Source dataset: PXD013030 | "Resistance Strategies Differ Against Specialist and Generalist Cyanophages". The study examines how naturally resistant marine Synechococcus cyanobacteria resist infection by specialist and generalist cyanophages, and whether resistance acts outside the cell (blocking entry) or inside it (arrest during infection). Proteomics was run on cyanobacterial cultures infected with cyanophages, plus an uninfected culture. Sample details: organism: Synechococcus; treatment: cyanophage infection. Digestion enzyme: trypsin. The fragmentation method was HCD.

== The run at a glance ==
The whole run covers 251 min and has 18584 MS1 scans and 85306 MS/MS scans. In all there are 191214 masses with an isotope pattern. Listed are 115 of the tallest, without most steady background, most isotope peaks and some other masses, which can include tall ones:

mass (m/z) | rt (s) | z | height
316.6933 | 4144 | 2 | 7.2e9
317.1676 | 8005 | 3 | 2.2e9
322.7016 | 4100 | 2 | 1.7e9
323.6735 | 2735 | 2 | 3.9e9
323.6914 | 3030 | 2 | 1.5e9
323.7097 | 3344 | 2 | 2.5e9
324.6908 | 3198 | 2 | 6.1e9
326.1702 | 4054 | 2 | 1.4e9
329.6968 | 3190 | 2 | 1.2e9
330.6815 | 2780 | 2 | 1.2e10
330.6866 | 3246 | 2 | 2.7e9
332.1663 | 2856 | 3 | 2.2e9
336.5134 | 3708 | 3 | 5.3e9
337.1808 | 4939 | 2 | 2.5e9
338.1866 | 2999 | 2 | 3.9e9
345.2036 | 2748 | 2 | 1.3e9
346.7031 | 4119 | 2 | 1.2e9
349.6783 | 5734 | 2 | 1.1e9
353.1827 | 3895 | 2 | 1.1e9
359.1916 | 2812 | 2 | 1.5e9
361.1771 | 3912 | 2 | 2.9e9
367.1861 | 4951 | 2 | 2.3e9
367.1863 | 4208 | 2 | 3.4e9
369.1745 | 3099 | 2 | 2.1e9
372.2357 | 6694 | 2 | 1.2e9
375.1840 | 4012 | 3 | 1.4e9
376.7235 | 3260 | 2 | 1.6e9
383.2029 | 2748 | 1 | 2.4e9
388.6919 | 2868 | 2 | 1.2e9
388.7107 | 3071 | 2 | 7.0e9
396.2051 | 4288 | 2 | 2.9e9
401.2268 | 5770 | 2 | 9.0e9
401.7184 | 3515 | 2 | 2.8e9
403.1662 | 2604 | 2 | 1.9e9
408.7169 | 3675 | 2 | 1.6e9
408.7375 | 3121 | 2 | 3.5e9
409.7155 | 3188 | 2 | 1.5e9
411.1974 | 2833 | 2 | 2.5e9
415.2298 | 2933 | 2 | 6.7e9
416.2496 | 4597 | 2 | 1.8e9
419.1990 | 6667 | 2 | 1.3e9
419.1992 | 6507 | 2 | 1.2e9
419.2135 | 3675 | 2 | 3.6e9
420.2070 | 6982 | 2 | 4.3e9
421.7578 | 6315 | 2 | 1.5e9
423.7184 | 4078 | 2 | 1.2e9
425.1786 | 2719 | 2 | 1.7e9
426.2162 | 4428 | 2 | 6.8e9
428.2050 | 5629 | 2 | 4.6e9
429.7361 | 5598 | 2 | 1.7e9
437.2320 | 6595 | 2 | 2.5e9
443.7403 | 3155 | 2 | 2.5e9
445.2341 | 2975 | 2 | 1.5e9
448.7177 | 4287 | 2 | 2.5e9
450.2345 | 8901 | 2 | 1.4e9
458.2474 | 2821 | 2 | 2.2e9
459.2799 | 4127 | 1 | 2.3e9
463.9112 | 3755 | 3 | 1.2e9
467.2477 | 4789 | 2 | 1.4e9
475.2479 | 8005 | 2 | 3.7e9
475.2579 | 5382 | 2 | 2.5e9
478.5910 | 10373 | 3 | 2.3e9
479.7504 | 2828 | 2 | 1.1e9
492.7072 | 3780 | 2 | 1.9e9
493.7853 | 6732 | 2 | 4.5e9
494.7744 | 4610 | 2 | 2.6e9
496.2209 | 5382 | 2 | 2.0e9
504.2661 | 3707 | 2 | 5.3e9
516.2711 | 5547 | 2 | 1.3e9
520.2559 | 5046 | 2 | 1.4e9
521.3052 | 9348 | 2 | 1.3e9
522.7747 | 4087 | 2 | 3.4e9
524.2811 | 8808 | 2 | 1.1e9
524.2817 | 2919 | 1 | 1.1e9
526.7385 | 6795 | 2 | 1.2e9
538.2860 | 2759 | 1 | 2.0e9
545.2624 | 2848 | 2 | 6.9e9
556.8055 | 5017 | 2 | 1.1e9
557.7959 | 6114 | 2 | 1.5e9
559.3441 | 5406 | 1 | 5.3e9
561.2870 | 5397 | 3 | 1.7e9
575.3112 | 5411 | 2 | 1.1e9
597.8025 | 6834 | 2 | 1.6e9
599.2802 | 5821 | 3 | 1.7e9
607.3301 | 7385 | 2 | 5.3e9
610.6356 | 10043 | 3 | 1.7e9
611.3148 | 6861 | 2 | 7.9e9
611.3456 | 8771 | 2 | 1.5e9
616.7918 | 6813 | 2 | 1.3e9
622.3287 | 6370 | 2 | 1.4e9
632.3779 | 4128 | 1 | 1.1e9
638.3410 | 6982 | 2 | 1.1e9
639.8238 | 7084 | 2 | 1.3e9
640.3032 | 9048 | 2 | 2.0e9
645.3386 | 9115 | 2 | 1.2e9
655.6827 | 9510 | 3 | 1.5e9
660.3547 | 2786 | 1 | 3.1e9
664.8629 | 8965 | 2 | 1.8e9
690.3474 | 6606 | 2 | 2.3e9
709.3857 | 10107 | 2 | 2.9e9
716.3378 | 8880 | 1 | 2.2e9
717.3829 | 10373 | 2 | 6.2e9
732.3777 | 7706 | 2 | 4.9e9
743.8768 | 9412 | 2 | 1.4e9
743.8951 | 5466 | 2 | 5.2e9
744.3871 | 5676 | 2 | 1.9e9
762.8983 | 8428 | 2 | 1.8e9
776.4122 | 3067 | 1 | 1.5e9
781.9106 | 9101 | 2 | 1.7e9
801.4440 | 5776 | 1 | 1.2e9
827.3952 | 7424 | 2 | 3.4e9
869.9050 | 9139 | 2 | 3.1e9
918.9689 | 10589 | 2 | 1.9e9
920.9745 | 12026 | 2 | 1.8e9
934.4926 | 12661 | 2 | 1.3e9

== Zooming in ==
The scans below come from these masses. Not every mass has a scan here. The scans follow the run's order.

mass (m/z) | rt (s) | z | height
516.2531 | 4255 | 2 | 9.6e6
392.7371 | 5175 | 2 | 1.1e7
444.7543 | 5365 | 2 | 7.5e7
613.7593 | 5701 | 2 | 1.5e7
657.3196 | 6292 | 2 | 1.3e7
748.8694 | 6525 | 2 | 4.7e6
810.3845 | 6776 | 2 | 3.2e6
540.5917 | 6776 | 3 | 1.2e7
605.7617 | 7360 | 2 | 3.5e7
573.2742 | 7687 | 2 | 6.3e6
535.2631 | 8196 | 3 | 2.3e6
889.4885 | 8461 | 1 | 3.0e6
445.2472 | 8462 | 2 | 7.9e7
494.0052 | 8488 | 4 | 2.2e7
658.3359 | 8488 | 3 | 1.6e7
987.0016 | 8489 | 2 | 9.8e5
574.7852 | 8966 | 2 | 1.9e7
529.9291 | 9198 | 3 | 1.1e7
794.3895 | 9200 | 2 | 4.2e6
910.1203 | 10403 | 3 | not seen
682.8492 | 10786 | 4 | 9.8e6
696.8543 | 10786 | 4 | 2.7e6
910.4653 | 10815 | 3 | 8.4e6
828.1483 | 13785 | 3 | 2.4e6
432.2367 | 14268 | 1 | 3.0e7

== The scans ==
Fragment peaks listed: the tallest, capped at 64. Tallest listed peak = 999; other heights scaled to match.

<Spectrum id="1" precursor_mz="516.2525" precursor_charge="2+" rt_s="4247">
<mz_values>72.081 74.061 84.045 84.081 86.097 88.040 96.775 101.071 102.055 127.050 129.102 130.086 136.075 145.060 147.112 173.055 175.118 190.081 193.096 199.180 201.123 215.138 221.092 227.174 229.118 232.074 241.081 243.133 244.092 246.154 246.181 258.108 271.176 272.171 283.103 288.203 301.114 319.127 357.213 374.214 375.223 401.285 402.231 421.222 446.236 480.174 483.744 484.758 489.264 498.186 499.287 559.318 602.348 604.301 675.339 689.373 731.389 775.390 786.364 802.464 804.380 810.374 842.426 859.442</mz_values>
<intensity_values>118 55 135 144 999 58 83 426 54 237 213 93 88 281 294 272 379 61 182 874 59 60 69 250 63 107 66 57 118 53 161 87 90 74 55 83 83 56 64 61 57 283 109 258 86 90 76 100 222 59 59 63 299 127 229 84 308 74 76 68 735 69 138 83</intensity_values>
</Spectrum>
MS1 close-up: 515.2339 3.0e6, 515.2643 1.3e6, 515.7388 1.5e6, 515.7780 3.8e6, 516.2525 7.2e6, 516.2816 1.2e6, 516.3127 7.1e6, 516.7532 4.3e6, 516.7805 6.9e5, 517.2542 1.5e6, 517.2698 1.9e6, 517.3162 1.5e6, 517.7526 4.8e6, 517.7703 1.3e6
Best match: GDQELNEVK, probability 0.99
Fragment annotation:
  86.097 imm(L/I)
  101.071 imm(Q)
  731.389 y6
  602.348 y5
  147.112 y1
  145.060 a2
  173.055 b2
  421.222 y7-H2O++
  489.264 y4
  129.102 y1-H2O
  246.181 y2
  84.081 imm(K-NH3)
  842.426 y7-NH3
  84.045 imm(E-H2O)
  72.081 imm(V)
  130.086 y1-NH3
  301.114 b3
  859.442 y7
  357.213 y3-H2O
  88.040 imm(D)
  375.223 y3
  283.103 b3-H2O
  102.055 imm(E)
Another precursor seems to contribute: LIEATEQAR (2+, m/z 515.78): y1 175.118, b2 227.174, y2 246.154, y3 374.214, y5 604.301, y6 675.339, y7 804.380

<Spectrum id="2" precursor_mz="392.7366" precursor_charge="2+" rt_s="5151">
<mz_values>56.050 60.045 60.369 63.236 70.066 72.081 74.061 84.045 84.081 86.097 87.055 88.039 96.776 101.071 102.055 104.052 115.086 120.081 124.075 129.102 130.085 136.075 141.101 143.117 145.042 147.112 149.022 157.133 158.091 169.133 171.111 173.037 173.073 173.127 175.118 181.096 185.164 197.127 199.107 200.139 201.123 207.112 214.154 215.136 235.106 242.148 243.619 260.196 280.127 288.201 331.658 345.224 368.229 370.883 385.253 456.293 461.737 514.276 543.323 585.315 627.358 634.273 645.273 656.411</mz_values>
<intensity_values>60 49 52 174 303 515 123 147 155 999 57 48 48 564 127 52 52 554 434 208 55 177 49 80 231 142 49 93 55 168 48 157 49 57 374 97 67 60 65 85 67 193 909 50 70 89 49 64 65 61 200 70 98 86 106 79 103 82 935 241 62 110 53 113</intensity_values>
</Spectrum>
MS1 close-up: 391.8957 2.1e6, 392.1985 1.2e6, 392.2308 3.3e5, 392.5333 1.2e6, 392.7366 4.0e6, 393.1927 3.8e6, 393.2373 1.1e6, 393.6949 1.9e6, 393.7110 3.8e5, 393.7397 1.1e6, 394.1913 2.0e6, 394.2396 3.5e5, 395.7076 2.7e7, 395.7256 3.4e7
Best match: QLSAPLR, probability 0.99
Fragment annotation:
  86.097 imm(L/I)
  543.323 y5
  214.154 a2
  101.071 a1
  175.118 y1
  70.066 imm(P)
  84.045 imm(Q-NH3)
  656.411 y6
  385.253 y3
  368.229 y3-NH3
  242.148 b2
  456.293 y4
  201.123 internal LS
  288.201 y2
  173.127 internal LS-CO
  158.091 y1-NH3
  60.045 imm(S)

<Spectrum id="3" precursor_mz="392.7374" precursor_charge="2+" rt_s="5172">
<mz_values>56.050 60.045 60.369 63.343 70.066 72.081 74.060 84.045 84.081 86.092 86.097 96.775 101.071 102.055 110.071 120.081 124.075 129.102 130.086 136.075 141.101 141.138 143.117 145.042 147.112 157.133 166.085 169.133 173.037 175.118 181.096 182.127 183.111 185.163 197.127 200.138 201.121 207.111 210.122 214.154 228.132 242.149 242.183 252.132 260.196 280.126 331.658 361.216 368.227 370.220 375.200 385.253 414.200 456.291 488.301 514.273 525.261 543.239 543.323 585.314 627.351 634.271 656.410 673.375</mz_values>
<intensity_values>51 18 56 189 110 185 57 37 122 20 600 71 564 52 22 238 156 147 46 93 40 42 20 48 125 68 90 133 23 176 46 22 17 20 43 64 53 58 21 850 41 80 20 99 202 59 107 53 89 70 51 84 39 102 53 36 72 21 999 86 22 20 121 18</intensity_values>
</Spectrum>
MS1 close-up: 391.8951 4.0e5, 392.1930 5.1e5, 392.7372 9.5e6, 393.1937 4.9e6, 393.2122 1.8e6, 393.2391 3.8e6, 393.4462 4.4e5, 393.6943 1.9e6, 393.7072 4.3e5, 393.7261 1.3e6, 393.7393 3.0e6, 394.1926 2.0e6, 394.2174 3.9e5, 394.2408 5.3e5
Same precursor as scan 2 and at about the same time. The peaks in common include that scan's b2, y1, y3, y4, y5 and y6.
Best match: QLSAPLR, probability 0.98
Fragment annotation:
  543.323 y5
  214.154 a2
  86.097 imm(L/I)
  101.071 a1
  175.118 y1
  656.410 y6
  70.066 imm(P)
  456.291 y4
  368.227 y3-NH3
  385.253 y3
  242.149 b2
  201.121 internal LS
  84.045 imm(Q-NH3)
  60.045 imm(S)
  183.111 internal LS-H2O

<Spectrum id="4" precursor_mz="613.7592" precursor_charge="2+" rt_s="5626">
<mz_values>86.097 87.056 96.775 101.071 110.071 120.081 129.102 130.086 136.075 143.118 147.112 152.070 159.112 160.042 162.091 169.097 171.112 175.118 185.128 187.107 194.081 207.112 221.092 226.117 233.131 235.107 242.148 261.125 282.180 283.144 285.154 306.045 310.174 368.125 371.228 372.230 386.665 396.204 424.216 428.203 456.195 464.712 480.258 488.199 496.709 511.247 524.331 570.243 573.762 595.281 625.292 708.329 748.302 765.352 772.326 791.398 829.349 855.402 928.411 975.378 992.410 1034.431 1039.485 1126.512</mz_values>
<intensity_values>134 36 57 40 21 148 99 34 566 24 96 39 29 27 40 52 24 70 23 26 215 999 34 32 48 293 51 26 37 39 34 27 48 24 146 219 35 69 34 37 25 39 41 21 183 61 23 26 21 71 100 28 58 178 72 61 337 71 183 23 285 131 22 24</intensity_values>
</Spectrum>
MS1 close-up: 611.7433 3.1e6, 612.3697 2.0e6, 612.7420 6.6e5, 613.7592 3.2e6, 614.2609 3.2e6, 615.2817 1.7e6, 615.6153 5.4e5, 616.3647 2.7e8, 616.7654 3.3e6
Best match: SFYGM(+15.99)NSNYK, probability 0.99
Fragment annotation:
  207.112 a2
  136.075 imm(Y)
  829.349 y7
  235.107 b2
  992.410 y8
  496.709 y8++
  928.411 y8-CH4SO
  765.352 y7-CH4SO
  120.081 imm(F)
  625.292 y5
  129.102 y1-H2O
  147.112 y1
  772.326 y6
  511.247 y4
  310.174 y2
  464.712 y8-CH4SO++
  87.056 imm(N)
  386.665 y6++
  130.086 y1-NH3
  221.092 internal YG
  424.216 y3
  708.329 y6-CH4SO
  570.243 y9++
  368.125 internal YGM(+15.99)
  975.378 y8-NH3
  488.199 y8-NH3++

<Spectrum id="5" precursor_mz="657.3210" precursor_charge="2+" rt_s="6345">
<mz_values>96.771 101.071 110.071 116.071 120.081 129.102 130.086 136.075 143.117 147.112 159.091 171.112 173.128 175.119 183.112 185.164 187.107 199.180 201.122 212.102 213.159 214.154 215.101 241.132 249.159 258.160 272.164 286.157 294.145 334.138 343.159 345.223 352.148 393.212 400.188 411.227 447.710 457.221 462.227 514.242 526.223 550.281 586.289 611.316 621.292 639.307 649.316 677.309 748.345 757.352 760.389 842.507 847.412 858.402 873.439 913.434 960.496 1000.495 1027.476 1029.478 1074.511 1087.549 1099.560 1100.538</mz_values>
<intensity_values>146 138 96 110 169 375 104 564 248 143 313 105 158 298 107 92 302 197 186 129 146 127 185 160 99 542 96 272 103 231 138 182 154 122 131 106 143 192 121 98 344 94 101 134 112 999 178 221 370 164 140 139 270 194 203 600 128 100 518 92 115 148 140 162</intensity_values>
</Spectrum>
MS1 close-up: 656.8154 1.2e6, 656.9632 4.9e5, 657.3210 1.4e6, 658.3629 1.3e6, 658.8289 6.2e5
Best match: TSYLVAGEEAGSK picked at isotope +2, probability 0.80
Fragment annotation:
  136.075 imm(Y)
  129.102 y1-H2O
  748.345 y8
  847.412 y9
  334.138 b3-H2O
  677.309 y7
  352.148 b3
  147.112 y1
  960.496 y10
  130.086 y1-NH3

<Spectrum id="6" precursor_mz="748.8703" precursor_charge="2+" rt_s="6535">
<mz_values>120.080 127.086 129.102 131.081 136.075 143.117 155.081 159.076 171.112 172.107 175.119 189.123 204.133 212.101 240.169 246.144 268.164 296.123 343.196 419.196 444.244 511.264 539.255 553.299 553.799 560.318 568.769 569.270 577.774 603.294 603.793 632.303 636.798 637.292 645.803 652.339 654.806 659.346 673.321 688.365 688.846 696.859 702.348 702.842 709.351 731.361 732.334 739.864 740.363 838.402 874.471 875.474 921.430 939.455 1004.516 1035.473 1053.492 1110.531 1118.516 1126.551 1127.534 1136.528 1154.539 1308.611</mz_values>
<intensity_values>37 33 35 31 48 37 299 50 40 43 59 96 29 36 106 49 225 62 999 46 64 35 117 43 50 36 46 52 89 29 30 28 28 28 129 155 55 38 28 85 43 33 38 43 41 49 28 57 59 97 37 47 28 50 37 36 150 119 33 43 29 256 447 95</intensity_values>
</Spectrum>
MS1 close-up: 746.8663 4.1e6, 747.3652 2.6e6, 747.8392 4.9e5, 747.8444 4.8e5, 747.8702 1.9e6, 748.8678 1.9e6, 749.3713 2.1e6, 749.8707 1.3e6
Best match: ASATAHIGETNTPGLG, probability 0.99
Fragment annotation:
  343.196 y4
  1154.539 b12
  155.081 internal PG
  1136.528 b12-H2O
  268.164 internal PGL
  652.339 b7
  1053.492 b11
  645.803 b14-H2O++
  539.255 b6
  838.402 b9
  189.123 y2
  1308.611 b14
  577.774 b12++
  444.244 y5
  740.363 parent-H2O++ iso1
  739.864 parent-H2O++
  654.806 b14++
  569.270 b12-H2O++ iso1
  159.076 b2
  939.455 b10
  246.144 y3
  568.769 b12-H2O++
  702.842 b15-NH3++
  1126.551 a12
  171.112 y2-H2O
  702.348 b15-H2O++
  212.101 b3-H2O
  1035.473 b11-H2O
  511.264 a6
  127.086 internal PG-CO
  131.081 a2

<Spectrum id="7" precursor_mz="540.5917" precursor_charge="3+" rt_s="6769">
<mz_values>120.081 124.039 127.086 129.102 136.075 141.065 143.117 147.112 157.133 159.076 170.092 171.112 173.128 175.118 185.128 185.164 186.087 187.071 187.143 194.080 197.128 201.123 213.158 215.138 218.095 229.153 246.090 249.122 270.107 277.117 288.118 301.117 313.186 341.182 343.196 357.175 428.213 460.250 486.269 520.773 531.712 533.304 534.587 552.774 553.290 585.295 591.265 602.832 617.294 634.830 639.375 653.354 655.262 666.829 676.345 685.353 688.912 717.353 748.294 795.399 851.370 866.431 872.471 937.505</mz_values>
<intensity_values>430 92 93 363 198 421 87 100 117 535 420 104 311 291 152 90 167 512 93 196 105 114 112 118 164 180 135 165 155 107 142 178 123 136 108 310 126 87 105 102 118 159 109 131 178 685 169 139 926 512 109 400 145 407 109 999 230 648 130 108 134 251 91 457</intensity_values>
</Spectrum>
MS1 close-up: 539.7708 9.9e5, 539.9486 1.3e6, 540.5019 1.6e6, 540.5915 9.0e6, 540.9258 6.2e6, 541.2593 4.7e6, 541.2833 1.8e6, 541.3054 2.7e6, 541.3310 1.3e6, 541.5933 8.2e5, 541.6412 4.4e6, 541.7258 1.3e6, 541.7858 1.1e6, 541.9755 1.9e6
Best match: GETVERPPVWM(+15.99)M(+15.99)R, probability 0.98
Fragment annotation:
  685.353 y11-CH4SO++
  617.294 y9++
  585.295 y9-CH4SO++
  717.353 y11++
  159.076 a2
  187.071 b2
  634.830 y10-CH4SO++
  666.829 y10++
  175.118 y1
  866.431 b8
  591.265 y4-CH4SO
  270.107 b3-H2O
  655.262 y4
  288.118 b3
  552.774 y8++
  534.587 parent-H2O+++
  486.269 internal TVER
  520.773 y8-CH4SO++

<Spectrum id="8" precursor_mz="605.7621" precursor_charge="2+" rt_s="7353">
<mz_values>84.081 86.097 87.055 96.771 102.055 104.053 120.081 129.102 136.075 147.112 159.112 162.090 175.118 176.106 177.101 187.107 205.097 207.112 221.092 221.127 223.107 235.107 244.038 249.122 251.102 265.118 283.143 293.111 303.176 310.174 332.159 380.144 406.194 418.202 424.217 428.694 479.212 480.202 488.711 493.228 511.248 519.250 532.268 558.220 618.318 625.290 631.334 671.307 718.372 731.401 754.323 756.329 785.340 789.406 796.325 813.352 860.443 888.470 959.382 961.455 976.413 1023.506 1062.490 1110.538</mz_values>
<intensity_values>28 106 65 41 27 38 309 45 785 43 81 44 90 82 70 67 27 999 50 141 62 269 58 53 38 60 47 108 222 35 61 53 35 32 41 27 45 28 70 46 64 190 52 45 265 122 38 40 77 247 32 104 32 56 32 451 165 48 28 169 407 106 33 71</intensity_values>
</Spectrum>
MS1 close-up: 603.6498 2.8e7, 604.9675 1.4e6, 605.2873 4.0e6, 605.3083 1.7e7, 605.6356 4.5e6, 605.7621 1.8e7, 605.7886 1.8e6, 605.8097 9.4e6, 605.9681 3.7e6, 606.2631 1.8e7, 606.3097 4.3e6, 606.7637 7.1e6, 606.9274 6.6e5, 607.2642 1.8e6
Relative to scan 4, this peptide measures about 15.99 Da lighter. Shared peaks include scan 4's b2, y1, y2, y3, y4 and y5. Moved by the same mass, divided by the ion's charge: that scan's y6 to 756.329, y7 to 813.352, y8 to 976.413, y8++ to 488.711.
Best match: SFYGMNSNYK, probability 0.99
Fragment annotation:
  207.112 a2
  136.075 imm(Y)
  813.352 y7
  976.413 y8
  120.081 imm(F)
  235.107 b2
  625.290 y5
  756.329 y6
  488.711 y8++
  87.055 imm(N)
  511.248 y4
  221.092 internal YG
  129.102 y1-H2O
  147.112 y1
  424.217 y3
  104.053 imm(M)
  310.174 y2
  796.325 y7-NH3
  959.382 y8-NH3
  84.081 imm(K-NH3)
  480.202 y8-NH3++

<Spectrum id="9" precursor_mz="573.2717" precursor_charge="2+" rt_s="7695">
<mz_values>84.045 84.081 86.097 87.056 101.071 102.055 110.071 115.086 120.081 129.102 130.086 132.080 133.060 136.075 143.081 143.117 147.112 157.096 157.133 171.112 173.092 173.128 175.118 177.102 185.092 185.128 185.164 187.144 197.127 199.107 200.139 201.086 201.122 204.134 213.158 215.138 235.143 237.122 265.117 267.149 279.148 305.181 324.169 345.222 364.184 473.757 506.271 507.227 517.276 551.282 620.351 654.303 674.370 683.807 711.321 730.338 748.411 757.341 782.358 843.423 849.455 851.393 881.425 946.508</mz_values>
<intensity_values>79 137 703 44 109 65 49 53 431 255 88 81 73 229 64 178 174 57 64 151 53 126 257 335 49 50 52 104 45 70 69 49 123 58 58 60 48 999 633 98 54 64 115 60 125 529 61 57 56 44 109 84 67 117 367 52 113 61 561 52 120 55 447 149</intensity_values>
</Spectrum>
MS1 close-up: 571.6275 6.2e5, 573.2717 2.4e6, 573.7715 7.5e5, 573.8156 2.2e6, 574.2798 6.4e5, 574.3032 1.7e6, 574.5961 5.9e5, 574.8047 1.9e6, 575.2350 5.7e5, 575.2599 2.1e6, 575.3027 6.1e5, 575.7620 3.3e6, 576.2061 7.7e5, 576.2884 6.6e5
Best match: TYVAGFSNMR, probability 0.99
Fragment annotation:
  237.122 a2
  265.117 b2
  782.358 y7
  881.425 y8
  120.081 imm(F)
  711.321 y6
  175.118 y1
  136.075 imm(Y)
  143.117 internal VA-CO
  171.112 internal VA
  364.184 b3
  654.303 y5
  507.227 y4
  87.056 imm(N)

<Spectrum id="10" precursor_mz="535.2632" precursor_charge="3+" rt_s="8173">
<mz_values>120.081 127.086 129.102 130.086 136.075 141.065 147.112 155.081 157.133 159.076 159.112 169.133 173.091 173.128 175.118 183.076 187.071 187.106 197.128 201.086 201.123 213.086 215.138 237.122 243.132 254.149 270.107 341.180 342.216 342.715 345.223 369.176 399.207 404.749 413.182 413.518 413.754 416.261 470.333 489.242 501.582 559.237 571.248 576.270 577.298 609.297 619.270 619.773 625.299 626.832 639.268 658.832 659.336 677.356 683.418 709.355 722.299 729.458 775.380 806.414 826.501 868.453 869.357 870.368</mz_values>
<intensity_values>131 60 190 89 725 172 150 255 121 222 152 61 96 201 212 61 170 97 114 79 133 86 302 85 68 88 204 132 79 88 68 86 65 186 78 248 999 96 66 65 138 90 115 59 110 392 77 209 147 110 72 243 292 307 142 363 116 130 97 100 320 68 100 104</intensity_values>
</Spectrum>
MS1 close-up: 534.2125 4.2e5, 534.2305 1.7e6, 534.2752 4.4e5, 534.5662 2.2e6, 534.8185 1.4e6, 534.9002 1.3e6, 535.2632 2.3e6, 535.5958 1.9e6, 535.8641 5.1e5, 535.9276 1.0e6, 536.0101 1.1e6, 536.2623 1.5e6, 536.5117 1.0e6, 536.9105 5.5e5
Against scan 7, the neutral mass is about 15.99 Da lighter. The peaks in common include scan 7's b2 and y1. Shifted by that mass, divided by the ion's charge: that scan's y4 to 639.268, y9++ to 609.297, y10++ to 658.832, y11++ to 709.355.
Best match: GETVERPPVWM(+15.99)MR, probability 0.55; else GETVERPPVWMM(+15.99)R, probability 0.35
Localization is not certain.
Fragment annotation (top candidate):
  609.297 y9++
  709.355 y11++
  677.356 y11-CH4SO++
  659.336 y10++ iso1
  658.832 y10++
  159.076 a2
  175.118 y1
  270.107 b3-H2O
  187.071 b2
  577.298 y9-CH4SO++
  626.832 y10-CH4SO++
  369.176 b4-H2O
  639.268 y4

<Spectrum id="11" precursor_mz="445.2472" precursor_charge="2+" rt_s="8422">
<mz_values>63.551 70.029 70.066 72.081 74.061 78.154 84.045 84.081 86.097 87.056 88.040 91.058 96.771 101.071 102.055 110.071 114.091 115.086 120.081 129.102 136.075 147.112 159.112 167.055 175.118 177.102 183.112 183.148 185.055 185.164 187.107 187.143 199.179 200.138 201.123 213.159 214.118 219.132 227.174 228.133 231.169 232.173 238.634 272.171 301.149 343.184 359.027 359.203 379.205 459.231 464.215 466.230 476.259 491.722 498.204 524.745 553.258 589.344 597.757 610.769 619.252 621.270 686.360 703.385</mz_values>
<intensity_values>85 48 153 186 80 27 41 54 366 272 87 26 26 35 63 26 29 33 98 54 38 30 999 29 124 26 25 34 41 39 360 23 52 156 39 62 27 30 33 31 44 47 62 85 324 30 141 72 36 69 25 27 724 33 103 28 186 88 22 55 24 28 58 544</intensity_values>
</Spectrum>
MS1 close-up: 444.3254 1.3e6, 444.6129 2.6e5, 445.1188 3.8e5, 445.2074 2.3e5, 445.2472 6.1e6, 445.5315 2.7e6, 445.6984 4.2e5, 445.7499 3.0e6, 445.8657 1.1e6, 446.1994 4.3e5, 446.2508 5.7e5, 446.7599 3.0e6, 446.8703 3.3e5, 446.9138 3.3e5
Best match: SVNLPGFR, probability 0.99
Fragment annotation:
  159.112 a2
  476.259 y4
  703.385 y6
  86.097 imm(L/I)
  187.107 b2
  301.149 b3
  87.056 imm(N)
  72.081 imm(V)
  200.138 internal NL-CO
  70.066 imm(P)
  175.118 y1
  120.081 imm(F)
  589.344 y5
  459.231 y4-NH3
  238.634 y4++
  686.360 y6-NH3
  379.205 y3
  228.133 internal NL
  214.118 internal VN

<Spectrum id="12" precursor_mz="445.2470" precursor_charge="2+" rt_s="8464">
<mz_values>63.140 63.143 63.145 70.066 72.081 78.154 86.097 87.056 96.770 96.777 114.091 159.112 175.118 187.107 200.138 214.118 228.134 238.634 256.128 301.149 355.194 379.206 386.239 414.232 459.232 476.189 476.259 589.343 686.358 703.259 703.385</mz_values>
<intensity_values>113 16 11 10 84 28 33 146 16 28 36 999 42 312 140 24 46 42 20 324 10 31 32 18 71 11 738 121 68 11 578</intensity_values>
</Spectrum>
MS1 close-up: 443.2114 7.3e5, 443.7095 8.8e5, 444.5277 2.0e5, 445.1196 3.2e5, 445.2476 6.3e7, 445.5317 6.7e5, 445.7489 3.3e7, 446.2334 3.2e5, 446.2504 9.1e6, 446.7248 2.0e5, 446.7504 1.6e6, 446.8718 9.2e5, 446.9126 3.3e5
The same precursor as scan 11. Shared peaks include that scan's b2, b3, y1, y3, y4, y4++, y5 and y6.
Best match: SVNLPGFR, probability 0.99
Fragment annotation:
  159.112 a2
  476.259 y4
  703.385 y6
  301.149 b3
  187.107 b2
  87.056 imm(N)
  200.138 internal NL-CO
  589.343 y5
  72.081 imm(V)
  459.232 y4-NH3
  686.358 y6-NH3
  228.134 internal NL
  175.118 y1
  238.634 y4++
  86.097 imm(L/I)
  386.239 a4
  379.206 y3
  214.118 internal VN
  414.232 b4
  70.066 imm(P)

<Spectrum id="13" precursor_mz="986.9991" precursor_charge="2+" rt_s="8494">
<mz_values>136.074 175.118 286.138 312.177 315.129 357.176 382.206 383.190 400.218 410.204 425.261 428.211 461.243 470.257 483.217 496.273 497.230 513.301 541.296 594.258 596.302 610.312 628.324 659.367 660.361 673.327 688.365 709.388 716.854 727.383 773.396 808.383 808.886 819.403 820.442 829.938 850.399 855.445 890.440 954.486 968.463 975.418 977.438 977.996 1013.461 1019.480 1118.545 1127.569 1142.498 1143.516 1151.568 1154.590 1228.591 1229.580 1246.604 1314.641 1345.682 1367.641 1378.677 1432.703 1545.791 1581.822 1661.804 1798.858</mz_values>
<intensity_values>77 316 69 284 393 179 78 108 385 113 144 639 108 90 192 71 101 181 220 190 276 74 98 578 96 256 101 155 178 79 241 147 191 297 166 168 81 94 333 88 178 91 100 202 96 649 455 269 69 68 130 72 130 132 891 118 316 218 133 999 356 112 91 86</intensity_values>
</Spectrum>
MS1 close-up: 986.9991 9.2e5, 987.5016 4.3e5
Best match: AGADIISVQVEAC(+57.02)PHLHR, probability 0.99
Fragment annotation:
  1432.703 y12
  1246.604 y10
  1019.480 y8
  428.211 b5
  659.367 y5
  1118.545 y9
  315.129 b4
  400.218 a5
  1545.791 y13
  890.440 y7
  1345.682 y11
  175.118 y1
  819.403 y6
  312.177 y2
  673.327 y11++
  773.396 y13++
  541.296 b6
  977.996 parent-H2O++
  513.301 a6
  357.176 internal QVE
  716.854 y12++
  829.938 y14++
  709.388 b8-H2O
  425.261 y3
  1229.580 y10-NH3
  1228.591 y10-H2O
  1314.641 b13
  410.204 b5-H2O
  628.324 b7
  855.445 b9
  1661.804 b16
  1798.858 b17
  727.383 b8
  610.312 b7-H2O
  1154.590 b12

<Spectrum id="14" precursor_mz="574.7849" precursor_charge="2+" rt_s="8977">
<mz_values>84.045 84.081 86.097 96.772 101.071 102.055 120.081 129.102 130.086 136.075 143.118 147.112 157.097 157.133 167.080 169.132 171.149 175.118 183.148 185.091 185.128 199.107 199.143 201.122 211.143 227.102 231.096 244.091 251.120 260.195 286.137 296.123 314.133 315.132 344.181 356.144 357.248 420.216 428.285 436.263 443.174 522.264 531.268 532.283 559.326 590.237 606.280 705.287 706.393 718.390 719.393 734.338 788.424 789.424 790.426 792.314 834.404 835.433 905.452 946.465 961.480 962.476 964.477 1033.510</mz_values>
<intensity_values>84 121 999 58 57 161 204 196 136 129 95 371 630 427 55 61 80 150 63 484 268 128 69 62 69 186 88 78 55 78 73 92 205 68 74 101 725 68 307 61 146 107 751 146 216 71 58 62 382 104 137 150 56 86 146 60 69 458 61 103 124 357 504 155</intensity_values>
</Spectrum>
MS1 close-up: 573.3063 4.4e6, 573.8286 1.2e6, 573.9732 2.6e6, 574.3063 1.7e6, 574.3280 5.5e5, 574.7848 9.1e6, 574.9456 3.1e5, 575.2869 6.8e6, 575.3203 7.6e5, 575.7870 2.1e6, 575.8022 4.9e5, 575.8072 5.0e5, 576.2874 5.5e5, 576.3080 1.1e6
Best match: SPEEFMAPLK, probability 0.99
Fragment annotation:
  86.097 imm(L/I)
  531.268 y9++
  357.248 y3
  157.097 a2
  964.477 y8
  185.091 b2
  835.433 y7
  706.393 y6
  147.112 y1
  428.285 y4
  559.326 y5
  314.133 b3
  120.081 imm(F)
  129.102 y1-H2O
  227.102 internal PE
  102.055 imm(E)
  443.174 b4
  130.086 y1-NH3
  199.107 internal PE-CO
  84.081 imm(K-NH3)
  522.264 y9-H2O++
  946.465 y8-H2O
  356.144 internal PEE
  296.123 b3-H2O
  84.045 imm(E-H2O)
  260.195 y2
  286.137 a3
  211.143 internal PL
  183.148 internal PL-CO
  705.287 internal PEEFMA
  792.314 b7
  167.080 b2-H2O

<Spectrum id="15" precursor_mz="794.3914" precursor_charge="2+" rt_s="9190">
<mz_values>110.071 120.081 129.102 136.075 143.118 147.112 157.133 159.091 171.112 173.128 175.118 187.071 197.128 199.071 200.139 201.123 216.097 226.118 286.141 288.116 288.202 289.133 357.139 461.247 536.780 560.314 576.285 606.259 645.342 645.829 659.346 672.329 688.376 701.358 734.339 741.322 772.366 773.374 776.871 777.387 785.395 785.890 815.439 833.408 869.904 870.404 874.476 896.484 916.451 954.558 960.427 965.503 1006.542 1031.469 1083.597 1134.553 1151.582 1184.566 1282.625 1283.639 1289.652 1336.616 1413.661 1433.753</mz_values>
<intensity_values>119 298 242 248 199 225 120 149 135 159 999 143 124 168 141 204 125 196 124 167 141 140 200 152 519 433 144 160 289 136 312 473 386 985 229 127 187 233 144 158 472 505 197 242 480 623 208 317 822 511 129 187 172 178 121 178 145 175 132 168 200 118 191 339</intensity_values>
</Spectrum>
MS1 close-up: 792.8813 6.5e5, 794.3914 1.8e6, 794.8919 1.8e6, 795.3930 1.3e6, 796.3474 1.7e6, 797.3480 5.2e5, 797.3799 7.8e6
Compared with scan 7, the neutral mass is about 31.99 Da lighter. Recurring here: scan 7's b2, b3 and y1. Moved by the same mass, divided by the ion's charge: scan 7's y8++ to 536.780, y11++ to 701.358.
Best match: GETVERPPVWMMR, probability 0.99
Fragment annotation:
  175.118 y1
  701.358 y11++
  916.451 y7
  536.780 y8++
  672.329 b6
  201.123 internal TV
  1413.661 b12
  965.503 b9
  1134.553 b10-NH3
  1184.566 y9-NH3
  1283.639 y10-NH3
  288.116 b3
  173.128 internal TV-CO
  159.091 imm(W)
  1151.582 b10
  187.071 b2
  289.133 y2-NH3
  1282.625 b11
  197.128 internal PV

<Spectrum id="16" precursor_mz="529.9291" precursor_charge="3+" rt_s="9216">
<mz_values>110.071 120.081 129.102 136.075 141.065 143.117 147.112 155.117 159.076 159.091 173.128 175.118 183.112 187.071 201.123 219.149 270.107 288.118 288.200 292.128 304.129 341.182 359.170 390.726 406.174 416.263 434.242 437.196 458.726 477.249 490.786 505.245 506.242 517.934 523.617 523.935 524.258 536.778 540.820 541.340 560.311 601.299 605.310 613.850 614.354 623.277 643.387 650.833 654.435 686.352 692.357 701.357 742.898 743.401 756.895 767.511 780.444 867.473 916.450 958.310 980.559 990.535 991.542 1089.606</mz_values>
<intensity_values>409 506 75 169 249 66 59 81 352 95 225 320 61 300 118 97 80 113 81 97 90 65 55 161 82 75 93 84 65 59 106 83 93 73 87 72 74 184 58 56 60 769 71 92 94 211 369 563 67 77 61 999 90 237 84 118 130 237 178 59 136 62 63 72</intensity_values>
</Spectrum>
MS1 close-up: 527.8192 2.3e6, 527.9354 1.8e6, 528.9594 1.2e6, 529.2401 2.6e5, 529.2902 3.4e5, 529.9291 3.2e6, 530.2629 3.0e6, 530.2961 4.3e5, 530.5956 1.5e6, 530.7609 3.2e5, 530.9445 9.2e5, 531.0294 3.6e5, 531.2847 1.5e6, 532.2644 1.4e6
The same neutral mass as scan 15, at another charge and at about the same time. Shared peaks include that scan's b2, b3, y1, y7, y8++ and y11++.
Best match: GETVERPPVWMMR, probability 0.99
Fragment annotation:
  701.357 y11++
  601.299 y9++
  650.833 y10++
  159.076 a2
  175.118 y1
  187.071 b2
  173.128 internal TV-CO
  623.277 y4
  536.778 y8++
  916.450 y7
  201.123 internal TV
  288.118 b3
  159.091 imm(W)
  437.196 y3
  270.107 b3-H2O
  458.726 y7++
  692.357 y11-H2O++
  183.112 internal TV-H2O

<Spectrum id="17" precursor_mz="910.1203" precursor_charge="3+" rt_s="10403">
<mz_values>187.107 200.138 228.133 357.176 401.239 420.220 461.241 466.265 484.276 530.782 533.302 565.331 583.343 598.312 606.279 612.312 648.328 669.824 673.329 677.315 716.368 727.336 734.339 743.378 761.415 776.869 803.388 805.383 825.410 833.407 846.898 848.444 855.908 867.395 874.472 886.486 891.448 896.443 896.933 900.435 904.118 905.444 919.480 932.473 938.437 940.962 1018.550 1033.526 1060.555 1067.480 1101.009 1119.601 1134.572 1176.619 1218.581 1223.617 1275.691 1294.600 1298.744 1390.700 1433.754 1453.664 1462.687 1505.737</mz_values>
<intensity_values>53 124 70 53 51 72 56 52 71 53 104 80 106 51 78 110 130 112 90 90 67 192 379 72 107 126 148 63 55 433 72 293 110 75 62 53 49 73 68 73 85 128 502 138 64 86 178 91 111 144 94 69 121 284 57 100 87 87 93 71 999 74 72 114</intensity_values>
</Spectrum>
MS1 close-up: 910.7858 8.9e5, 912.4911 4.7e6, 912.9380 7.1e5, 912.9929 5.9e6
Best match: IKRPESYWYN(+0.98)DVGTVASIDTSGIR, probability 0.99
Fragment annotation:
  919.480 y9
  848.444 y8
  1176.619 y12
  727.336 b11++
  1018.550 y10
  648.328 y6
  905.444 b15++
  776.869 b12++
  1505.737 y15
  669.824 b10++
  1060.555 b8
  855.908 b14++
  612.312 b9++
  761.415 y7
  533.302 y5
  1223.617 b9
  1275.691 y13
  940.962 b16++
  904.118 parent-H2O+++
  1453.664 b11
  896.443 b15-H2O++
  846.898 b14-H2O++
  1390.700 y14
  1119.601 y11
  896.933 b15-NH3++
  805.383 b13++
  874.472 b7
  530.782 b8++

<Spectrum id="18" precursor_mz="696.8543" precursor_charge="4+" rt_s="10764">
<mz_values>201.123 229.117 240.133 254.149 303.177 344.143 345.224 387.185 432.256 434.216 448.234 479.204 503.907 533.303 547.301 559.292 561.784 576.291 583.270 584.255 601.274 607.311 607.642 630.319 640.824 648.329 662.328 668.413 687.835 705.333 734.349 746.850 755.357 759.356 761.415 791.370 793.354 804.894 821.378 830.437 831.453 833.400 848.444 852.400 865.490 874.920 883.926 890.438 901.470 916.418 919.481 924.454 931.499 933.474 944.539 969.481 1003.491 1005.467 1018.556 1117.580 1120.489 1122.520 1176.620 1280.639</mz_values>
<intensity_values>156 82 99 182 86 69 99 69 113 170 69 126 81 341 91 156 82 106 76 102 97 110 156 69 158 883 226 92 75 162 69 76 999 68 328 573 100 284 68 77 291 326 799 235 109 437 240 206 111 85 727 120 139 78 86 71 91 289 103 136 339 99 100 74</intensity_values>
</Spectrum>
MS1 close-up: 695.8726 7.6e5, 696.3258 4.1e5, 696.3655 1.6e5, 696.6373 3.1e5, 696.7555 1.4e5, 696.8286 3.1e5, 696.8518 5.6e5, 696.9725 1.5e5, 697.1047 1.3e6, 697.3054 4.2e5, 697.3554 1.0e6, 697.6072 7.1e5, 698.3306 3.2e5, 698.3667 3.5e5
Best match: IK(+57.02)RPESYWYNDVGTVASIDTSGIR, probability 0.50; else IKRPE(+57.02)SYWYNDVGTVASIDTSGIR, probability 0.10
Localization is not certain.
Fragment annotation (top candidate):
  755.357 b11++
  648.329 y6
  848.444 y8
  919.481 y9
  874.920 b14-H2O++
  533.303 y5
  761.415 y7
  833.400 b13++
  804.894 b12++
  883.926 b14++
  640.824 b9++
  201.123 internal TV
  559.292 b8++
  931.499 b7
  1117.580 b8
  924.454 b15-H2O++
  432.256 y4
  901.470 y9-H2O
  1018.556 y10
  1176.620 y12
  345.224 y3
  1003.491 b17-H2O++
  229.117 internal ID
  503.907 b11+++
  830.437 y8-H2O
  746.850 b11-NH3++
  1280.639 b9
  387.185 internal ASID
  630.319 y6-H2O

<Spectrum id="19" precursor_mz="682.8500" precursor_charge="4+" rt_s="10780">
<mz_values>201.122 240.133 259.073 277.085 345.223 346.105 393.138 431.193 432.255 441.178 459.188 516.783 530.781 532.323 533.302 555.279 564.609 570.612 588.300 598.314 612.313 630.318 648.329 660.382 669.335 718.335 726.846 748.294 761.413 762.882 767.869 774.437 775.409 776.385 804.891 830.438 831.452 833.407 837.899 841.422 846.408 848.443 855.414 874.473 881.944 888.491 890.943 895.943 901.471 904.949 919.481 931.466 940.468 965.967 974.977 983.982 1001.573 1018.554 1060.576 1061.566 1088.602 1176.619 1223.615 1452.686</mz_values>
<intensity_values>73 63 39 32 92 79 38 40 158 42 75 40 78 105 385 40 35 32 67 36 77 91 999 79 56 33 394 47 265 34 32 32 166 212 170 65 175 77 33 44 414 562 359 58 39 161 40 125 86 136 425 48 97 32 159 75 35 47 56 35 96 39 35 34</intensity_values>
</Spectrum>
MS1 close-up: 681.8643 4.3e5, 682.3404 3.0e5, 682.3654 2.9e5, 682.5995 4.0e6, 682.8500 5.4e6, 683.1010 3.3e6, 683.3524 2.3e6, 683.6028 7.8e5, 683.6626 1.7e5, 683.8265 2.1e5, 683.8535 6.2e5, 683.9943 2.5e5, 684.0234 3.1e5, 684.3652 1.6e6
Best match: IKRPESYWYNDVGTVASIDTSGIR picked at isotope +1, probability 0.99
Fragment annotation:
  648.329 y6
  848.443 y8
  919.481 y9
  846.408 b14-H2O++
  726.846 b11++
  533.302 y5
  855.414 b14++
  761.413 y7
  776.385 b12++
  804.891 b13++
  974.977 b17-H2O++
  432.255 y4
  904.949 b15++
  895.943 b15-H2O++
  940.468 b16++
  345.223 y3
  630.318 y6-H2O
  901.471 y9-H2O
  530.781 b8++
  612.313 b9++
  983.982 b17++
  201.122 internal TV
  830.438 y8-H2O
  874.473 b7
  669.335 b10++
  931.466 b16-H2O++
  1018.554 y10
  1176.619 y12
  393.138 internal YND
  1223.615 b9
  1452.686 b11
  718.335 b11-NH3++
  570.612 b14+++
  767.869 b12-NH3++

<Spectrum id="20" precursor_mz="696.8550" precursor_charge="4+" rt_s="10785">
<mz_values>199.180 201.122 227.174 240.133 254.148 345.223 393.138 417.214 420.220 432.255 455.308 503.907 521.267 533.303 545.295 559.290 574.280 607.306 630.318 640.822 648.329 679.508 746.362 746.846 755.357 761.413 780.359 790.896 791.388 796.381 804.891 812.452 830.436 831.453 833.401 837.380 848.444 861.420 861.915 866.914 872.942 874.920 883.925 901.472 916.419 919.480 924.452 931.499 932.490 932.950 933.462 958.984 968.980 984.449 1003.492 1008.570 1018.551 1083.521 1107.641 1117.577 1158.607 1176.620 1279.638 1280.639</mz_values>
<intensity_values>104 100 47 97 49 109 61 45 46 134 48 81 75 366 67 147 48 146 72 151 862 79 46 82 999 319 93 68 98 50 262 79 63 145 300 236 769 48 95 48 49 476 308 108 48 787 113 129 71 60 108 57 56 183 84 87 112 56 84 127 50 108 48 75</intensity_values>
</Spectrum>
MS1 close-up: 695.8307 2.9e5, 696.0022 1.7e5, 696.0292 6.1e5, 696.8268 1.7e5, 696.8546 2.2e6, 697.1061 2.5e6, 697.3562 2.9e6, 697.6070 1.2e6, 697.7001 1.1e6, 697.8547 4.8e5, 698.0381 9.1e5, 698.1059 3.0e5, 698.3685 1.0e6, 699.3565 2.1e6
Against scan 17, this peptide measures about 56.05 Da heavier. Shared peaks include scan 17's y5, y6, y7, y8, y9, y10 and y12. Moved by the same mass, divided by the ion's charge: scan 17's b11++ to 755.357, b12++ to 804.891, b13++ to 833.401, b14++ to 883.925, b15++ to 933.462.
Best match: IK(+57.02)RPESYWYNDVGTVASIDTSGIR, probability 0.60; else (+57.02)-IKRPESYWYNDVGTVASIDTSGIR, probability 0.10
Localization is not certain.
Fragment annotation (top candidate):
  755.357 b11++
  648.329 y6
  919.480 y9
  848.444 y8
  874.920 b14-H2O++
  533.303 y5
  761.413 y7
  883.925 b14++
  833.401 b13++
  804.891 b12++
  640.822 b9++
  559.290 b8++
  432.255 y4
  931.499 b7
  1117.577 b8
  924.452 b15-H2O++
  1018.551 y10
  345.223 y3
  901.472 y9-H2O
  933.462 b15++
  1176.620 y12
  201.122 internal TV
  1003.492 b17-H2O++
  746.846 b11-NH3++
  503.907 b11+++
  1280.639 b9
  630.318 y6-H2O
  830.436 y8-H2O
  393.138 internal YND
  968.980 b16++
  1158.607 y12-H2O
  796.381 b12-NH3++
  455.308 b3

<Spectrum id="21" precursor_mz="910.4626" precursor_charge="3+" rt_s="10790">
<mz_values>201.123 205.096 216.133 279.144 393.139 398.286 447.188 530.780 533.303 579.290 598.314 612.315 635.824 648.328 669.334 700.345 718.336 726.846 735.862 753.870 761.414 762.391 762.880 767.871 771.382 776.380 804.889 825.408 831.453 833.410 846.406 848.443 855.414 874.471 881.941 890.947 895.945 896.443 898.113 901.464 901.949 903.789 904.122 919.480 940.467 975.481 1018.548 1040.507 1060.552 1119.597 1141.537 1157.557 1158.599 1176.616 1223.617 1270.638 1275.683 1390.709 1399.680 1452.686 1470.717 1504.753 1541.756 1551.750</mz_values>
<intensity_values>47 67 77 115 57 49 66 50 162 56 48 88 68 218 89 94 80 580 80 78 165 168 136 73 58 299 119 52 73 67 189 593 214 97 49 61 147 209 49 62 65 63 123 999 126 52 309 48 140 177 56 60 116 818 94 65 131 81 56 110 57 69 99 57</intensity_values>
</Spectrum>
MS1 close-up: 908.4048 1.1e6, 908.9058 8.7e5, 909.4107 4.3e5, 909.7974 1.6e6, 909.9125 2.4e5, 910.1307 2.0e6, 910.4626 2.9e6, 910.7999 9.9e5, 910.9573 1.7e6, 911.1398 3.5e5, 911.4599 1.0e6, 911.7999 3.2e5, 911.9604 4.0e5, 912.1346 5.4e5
Best match: IKRPESYWYNDVGTVASIDTSGIR picked at isotope +2, probability 0.99
Fragment annotation:
  919.480 y9
  1176.616 y12
  848.443 y8
  726.846 b11++
  1018.548 y10
  776.380 b12++
  648.328 y6
  855.414 b14++
  896.443 b15-NH3++
  846.406 b14-H2O++
  1119.597 y11
  761.414 y7
  533.303 y5
  895.945 b15-H2O++
  1060.552 b8
  1275.683 y13
  940.467 b16++
  904.122 parent-NH3+++
  804.889 b13++
  1158.599 y12-H2O
  1452.686 b11
  874.471 b7
  1223.617 b9
  669.334 b10++
  612.315 b9++
  1390.709 y14
  718.336 b11-NH3++
  767.871 b12-NH3++
  1504.753 y15
  903.789 parent-H2O+++
  901.464 y9-H2O
  393.139 internal YND
  1551.750 b12
  825.408 y16-H2O++
  530.780 b8++
  398.286 b3
  201.123 internal TV

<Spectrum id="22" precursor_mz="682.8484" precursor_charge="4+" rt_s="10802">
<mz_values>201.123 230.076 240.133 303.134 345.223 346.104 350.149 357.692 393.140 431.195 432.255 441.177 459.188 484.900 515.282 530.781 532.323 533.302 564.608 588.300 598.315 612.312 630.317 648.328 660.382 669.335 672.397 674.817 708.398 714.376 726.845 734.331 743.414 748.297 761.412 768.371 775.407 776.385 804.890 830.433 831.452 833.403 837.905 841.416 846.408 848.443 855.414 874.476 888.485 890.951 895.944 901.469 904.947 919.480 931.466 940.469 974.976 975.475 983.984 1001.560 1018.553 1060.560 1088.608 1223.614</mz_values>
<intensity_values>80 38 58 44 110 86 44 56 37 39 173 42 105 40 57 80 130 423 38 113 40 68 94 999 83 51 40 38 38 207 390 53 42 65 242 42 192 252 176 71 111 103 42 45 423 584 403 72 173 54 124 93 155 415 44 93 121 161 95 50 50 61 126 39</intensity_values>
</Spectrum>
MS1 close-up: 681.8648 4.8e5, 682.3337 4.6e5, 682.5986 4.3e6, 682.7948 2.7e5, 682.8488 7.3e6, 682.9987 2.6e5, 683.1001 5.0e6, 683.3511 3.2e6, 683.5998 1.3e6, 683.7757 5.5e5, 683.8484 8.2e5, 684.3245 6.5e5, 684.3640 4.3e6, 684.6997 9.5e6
Best match: IKRPESYWYNDVGTVASIDTSGIR picked at isotope +1, probability 0.99
Fragment annotation:
  648.328 y6
  848.443 y8
  846.408 b14-H2O++
  533.302 y5
  919.480 y9
  855.414 b14++
  726.845 b11++
  776.385 b12++
  761.412 y7
  804.890 b13++
  432.255 y4
  975.475 b17-NH3++
  904.947 b15++
  895.944 b15-H2O++
  974.976 b17-H2O++
  345.223 y3
  983.984 b17++
  630.317 y6-H2O
  940.469 b16++
  901.469 y9-H2O
  201.123 internal TV
  530.781 b8++
  874.476 b7
  830.433 y8-H2O
  612.312 b9++
  1060.560 b8
  669.335 b10++
  1018.553 y10
  931.466 b16-H2O++
  350.149 internal YW
  484.900 b11+++
  1223.614 b9
  230.076 internal ND
  393.140 internal YND

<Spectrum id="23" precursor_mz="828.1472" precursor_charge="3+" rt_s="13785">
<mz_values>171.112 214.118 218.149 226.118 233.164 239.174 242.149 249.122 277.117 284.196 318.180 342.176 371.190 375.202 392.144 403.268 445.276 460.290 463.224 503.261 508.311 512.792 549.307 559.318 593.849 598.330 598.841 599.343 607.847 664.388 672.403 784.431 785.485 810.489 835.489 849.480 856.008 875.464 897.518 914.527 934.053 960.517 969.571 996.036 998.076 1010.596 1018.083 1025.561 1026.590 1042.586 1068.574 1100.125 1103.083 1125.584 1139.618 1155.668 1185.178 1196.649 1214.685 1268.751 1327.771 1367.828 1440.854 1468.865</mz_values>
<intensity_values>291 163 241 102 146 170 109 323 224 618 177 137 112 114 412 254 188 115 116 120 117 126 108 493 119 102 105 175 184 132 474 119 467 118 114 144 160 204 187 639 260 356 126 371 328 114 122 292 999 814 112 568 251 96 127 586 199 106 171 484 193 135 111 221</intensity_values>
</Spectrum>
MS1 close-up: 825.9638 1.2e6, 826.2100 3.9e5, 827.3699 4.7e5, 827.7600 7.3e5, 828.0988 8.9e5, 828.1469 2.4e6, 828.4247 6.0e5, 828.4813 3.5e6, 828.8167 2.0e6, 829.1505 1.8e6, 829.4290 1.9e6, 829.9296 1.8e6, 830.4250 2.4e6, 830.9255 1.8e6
Best match: IGLFGGAGVGK(+57.02)TVLIQELINNIAK, probability 0.75
Fragment annotation:
  1026.590 y20++
  1042.586 y9
  914.527 y8
  284.196 b3
  1155.668 y10
  1100.125 y21++
  559.318 y5
  1268.751 y11
  672.403 y6
  785.485 y7
  998.076 y19++
  1025.561 y9-NH3
  171.112 b2
  934.053 y17++
  218.149 y2
  1468.865 y13
  1185.178 y23++
  1327.771 b14
  445.276 y4
  607.847 b13++
  318.180 internal GLF
  1214.685 b13
  214.118 internal GVG
  856.008 y15++
  849.480 b17++
  342.176 internal INN
  1367.828 y12
  664.388 b14++
  512.792 y9-H2O++
  969.571 y18++
  1018.083 y20-NH3++
  375.202 internal GLFG
  371.190 internal IQE
  1440.854 b15
  242.149 internal IQ
  549.307 b12-H2O++
  598.841 b13-H2O++
  598.330 b7-H2O

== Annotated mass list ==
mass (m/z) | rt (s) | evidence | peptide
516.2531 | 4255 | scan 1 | GDQELNEVK
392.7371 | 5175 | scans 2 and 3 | QLSAPLR
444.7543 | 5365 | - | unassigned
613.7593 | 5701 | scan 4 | SFYGM(+15.99)NSNYK
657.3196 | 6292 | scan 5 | TSYLVAGEEAGSK picked at isotope +2 (uncertain)
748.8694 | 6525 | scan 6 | ASATAHIGETNTPGLG
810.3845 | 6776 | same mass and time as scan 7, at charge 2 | GETVERPPVWM(+15.99)M(+15.99)R
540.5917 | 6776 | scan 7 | GETVERPPVWM(+15.99)M(+15.99)R
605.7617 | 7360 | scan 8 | SFYGMNSNYK
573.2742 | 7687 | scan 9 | TYVAGFSNMR
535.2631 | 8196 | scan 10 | GETVERPPVWM(+15.99)MR (site uncertain)
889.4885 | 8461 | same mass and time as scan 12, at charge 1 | SVNLPGFR
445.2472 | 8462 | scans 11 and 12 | SVNLPGFR
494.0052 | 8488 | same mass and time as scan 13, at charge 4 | AGADIISVQVEAC(+57.02)PHLHR
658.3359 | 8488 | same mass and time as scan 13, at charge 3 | AGADIISVQVEAC(+57.02)PHLHR
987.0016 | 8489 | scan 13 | AGADIISVQVEAC(+57.02)PHLHR
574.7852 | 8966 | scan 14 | SPEEFMAPLK
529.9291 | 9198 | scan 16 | GETVERPPVWMMR
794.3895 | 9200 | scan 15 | GETVERPPVWMMR
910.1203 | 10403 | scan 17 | IKRPESYWYN(+0.98)DVGTVASIDTSGIR
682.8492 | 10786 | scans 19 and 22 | IKRPESYWYNDVGTVASIDTSGIR picked at isotope +1
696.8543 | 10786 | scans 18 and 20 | IK(+57.02)RPESYWYNDVGTVASIDTSGIR (uncertain)
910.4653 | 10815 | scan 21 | IKRPESYWYNDVGTVASIDTSGIR picked at isotope +2
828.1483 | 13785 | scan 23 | IGLFGGAGVGK(+57.02)TVLIQELINNIAK (uncertain)
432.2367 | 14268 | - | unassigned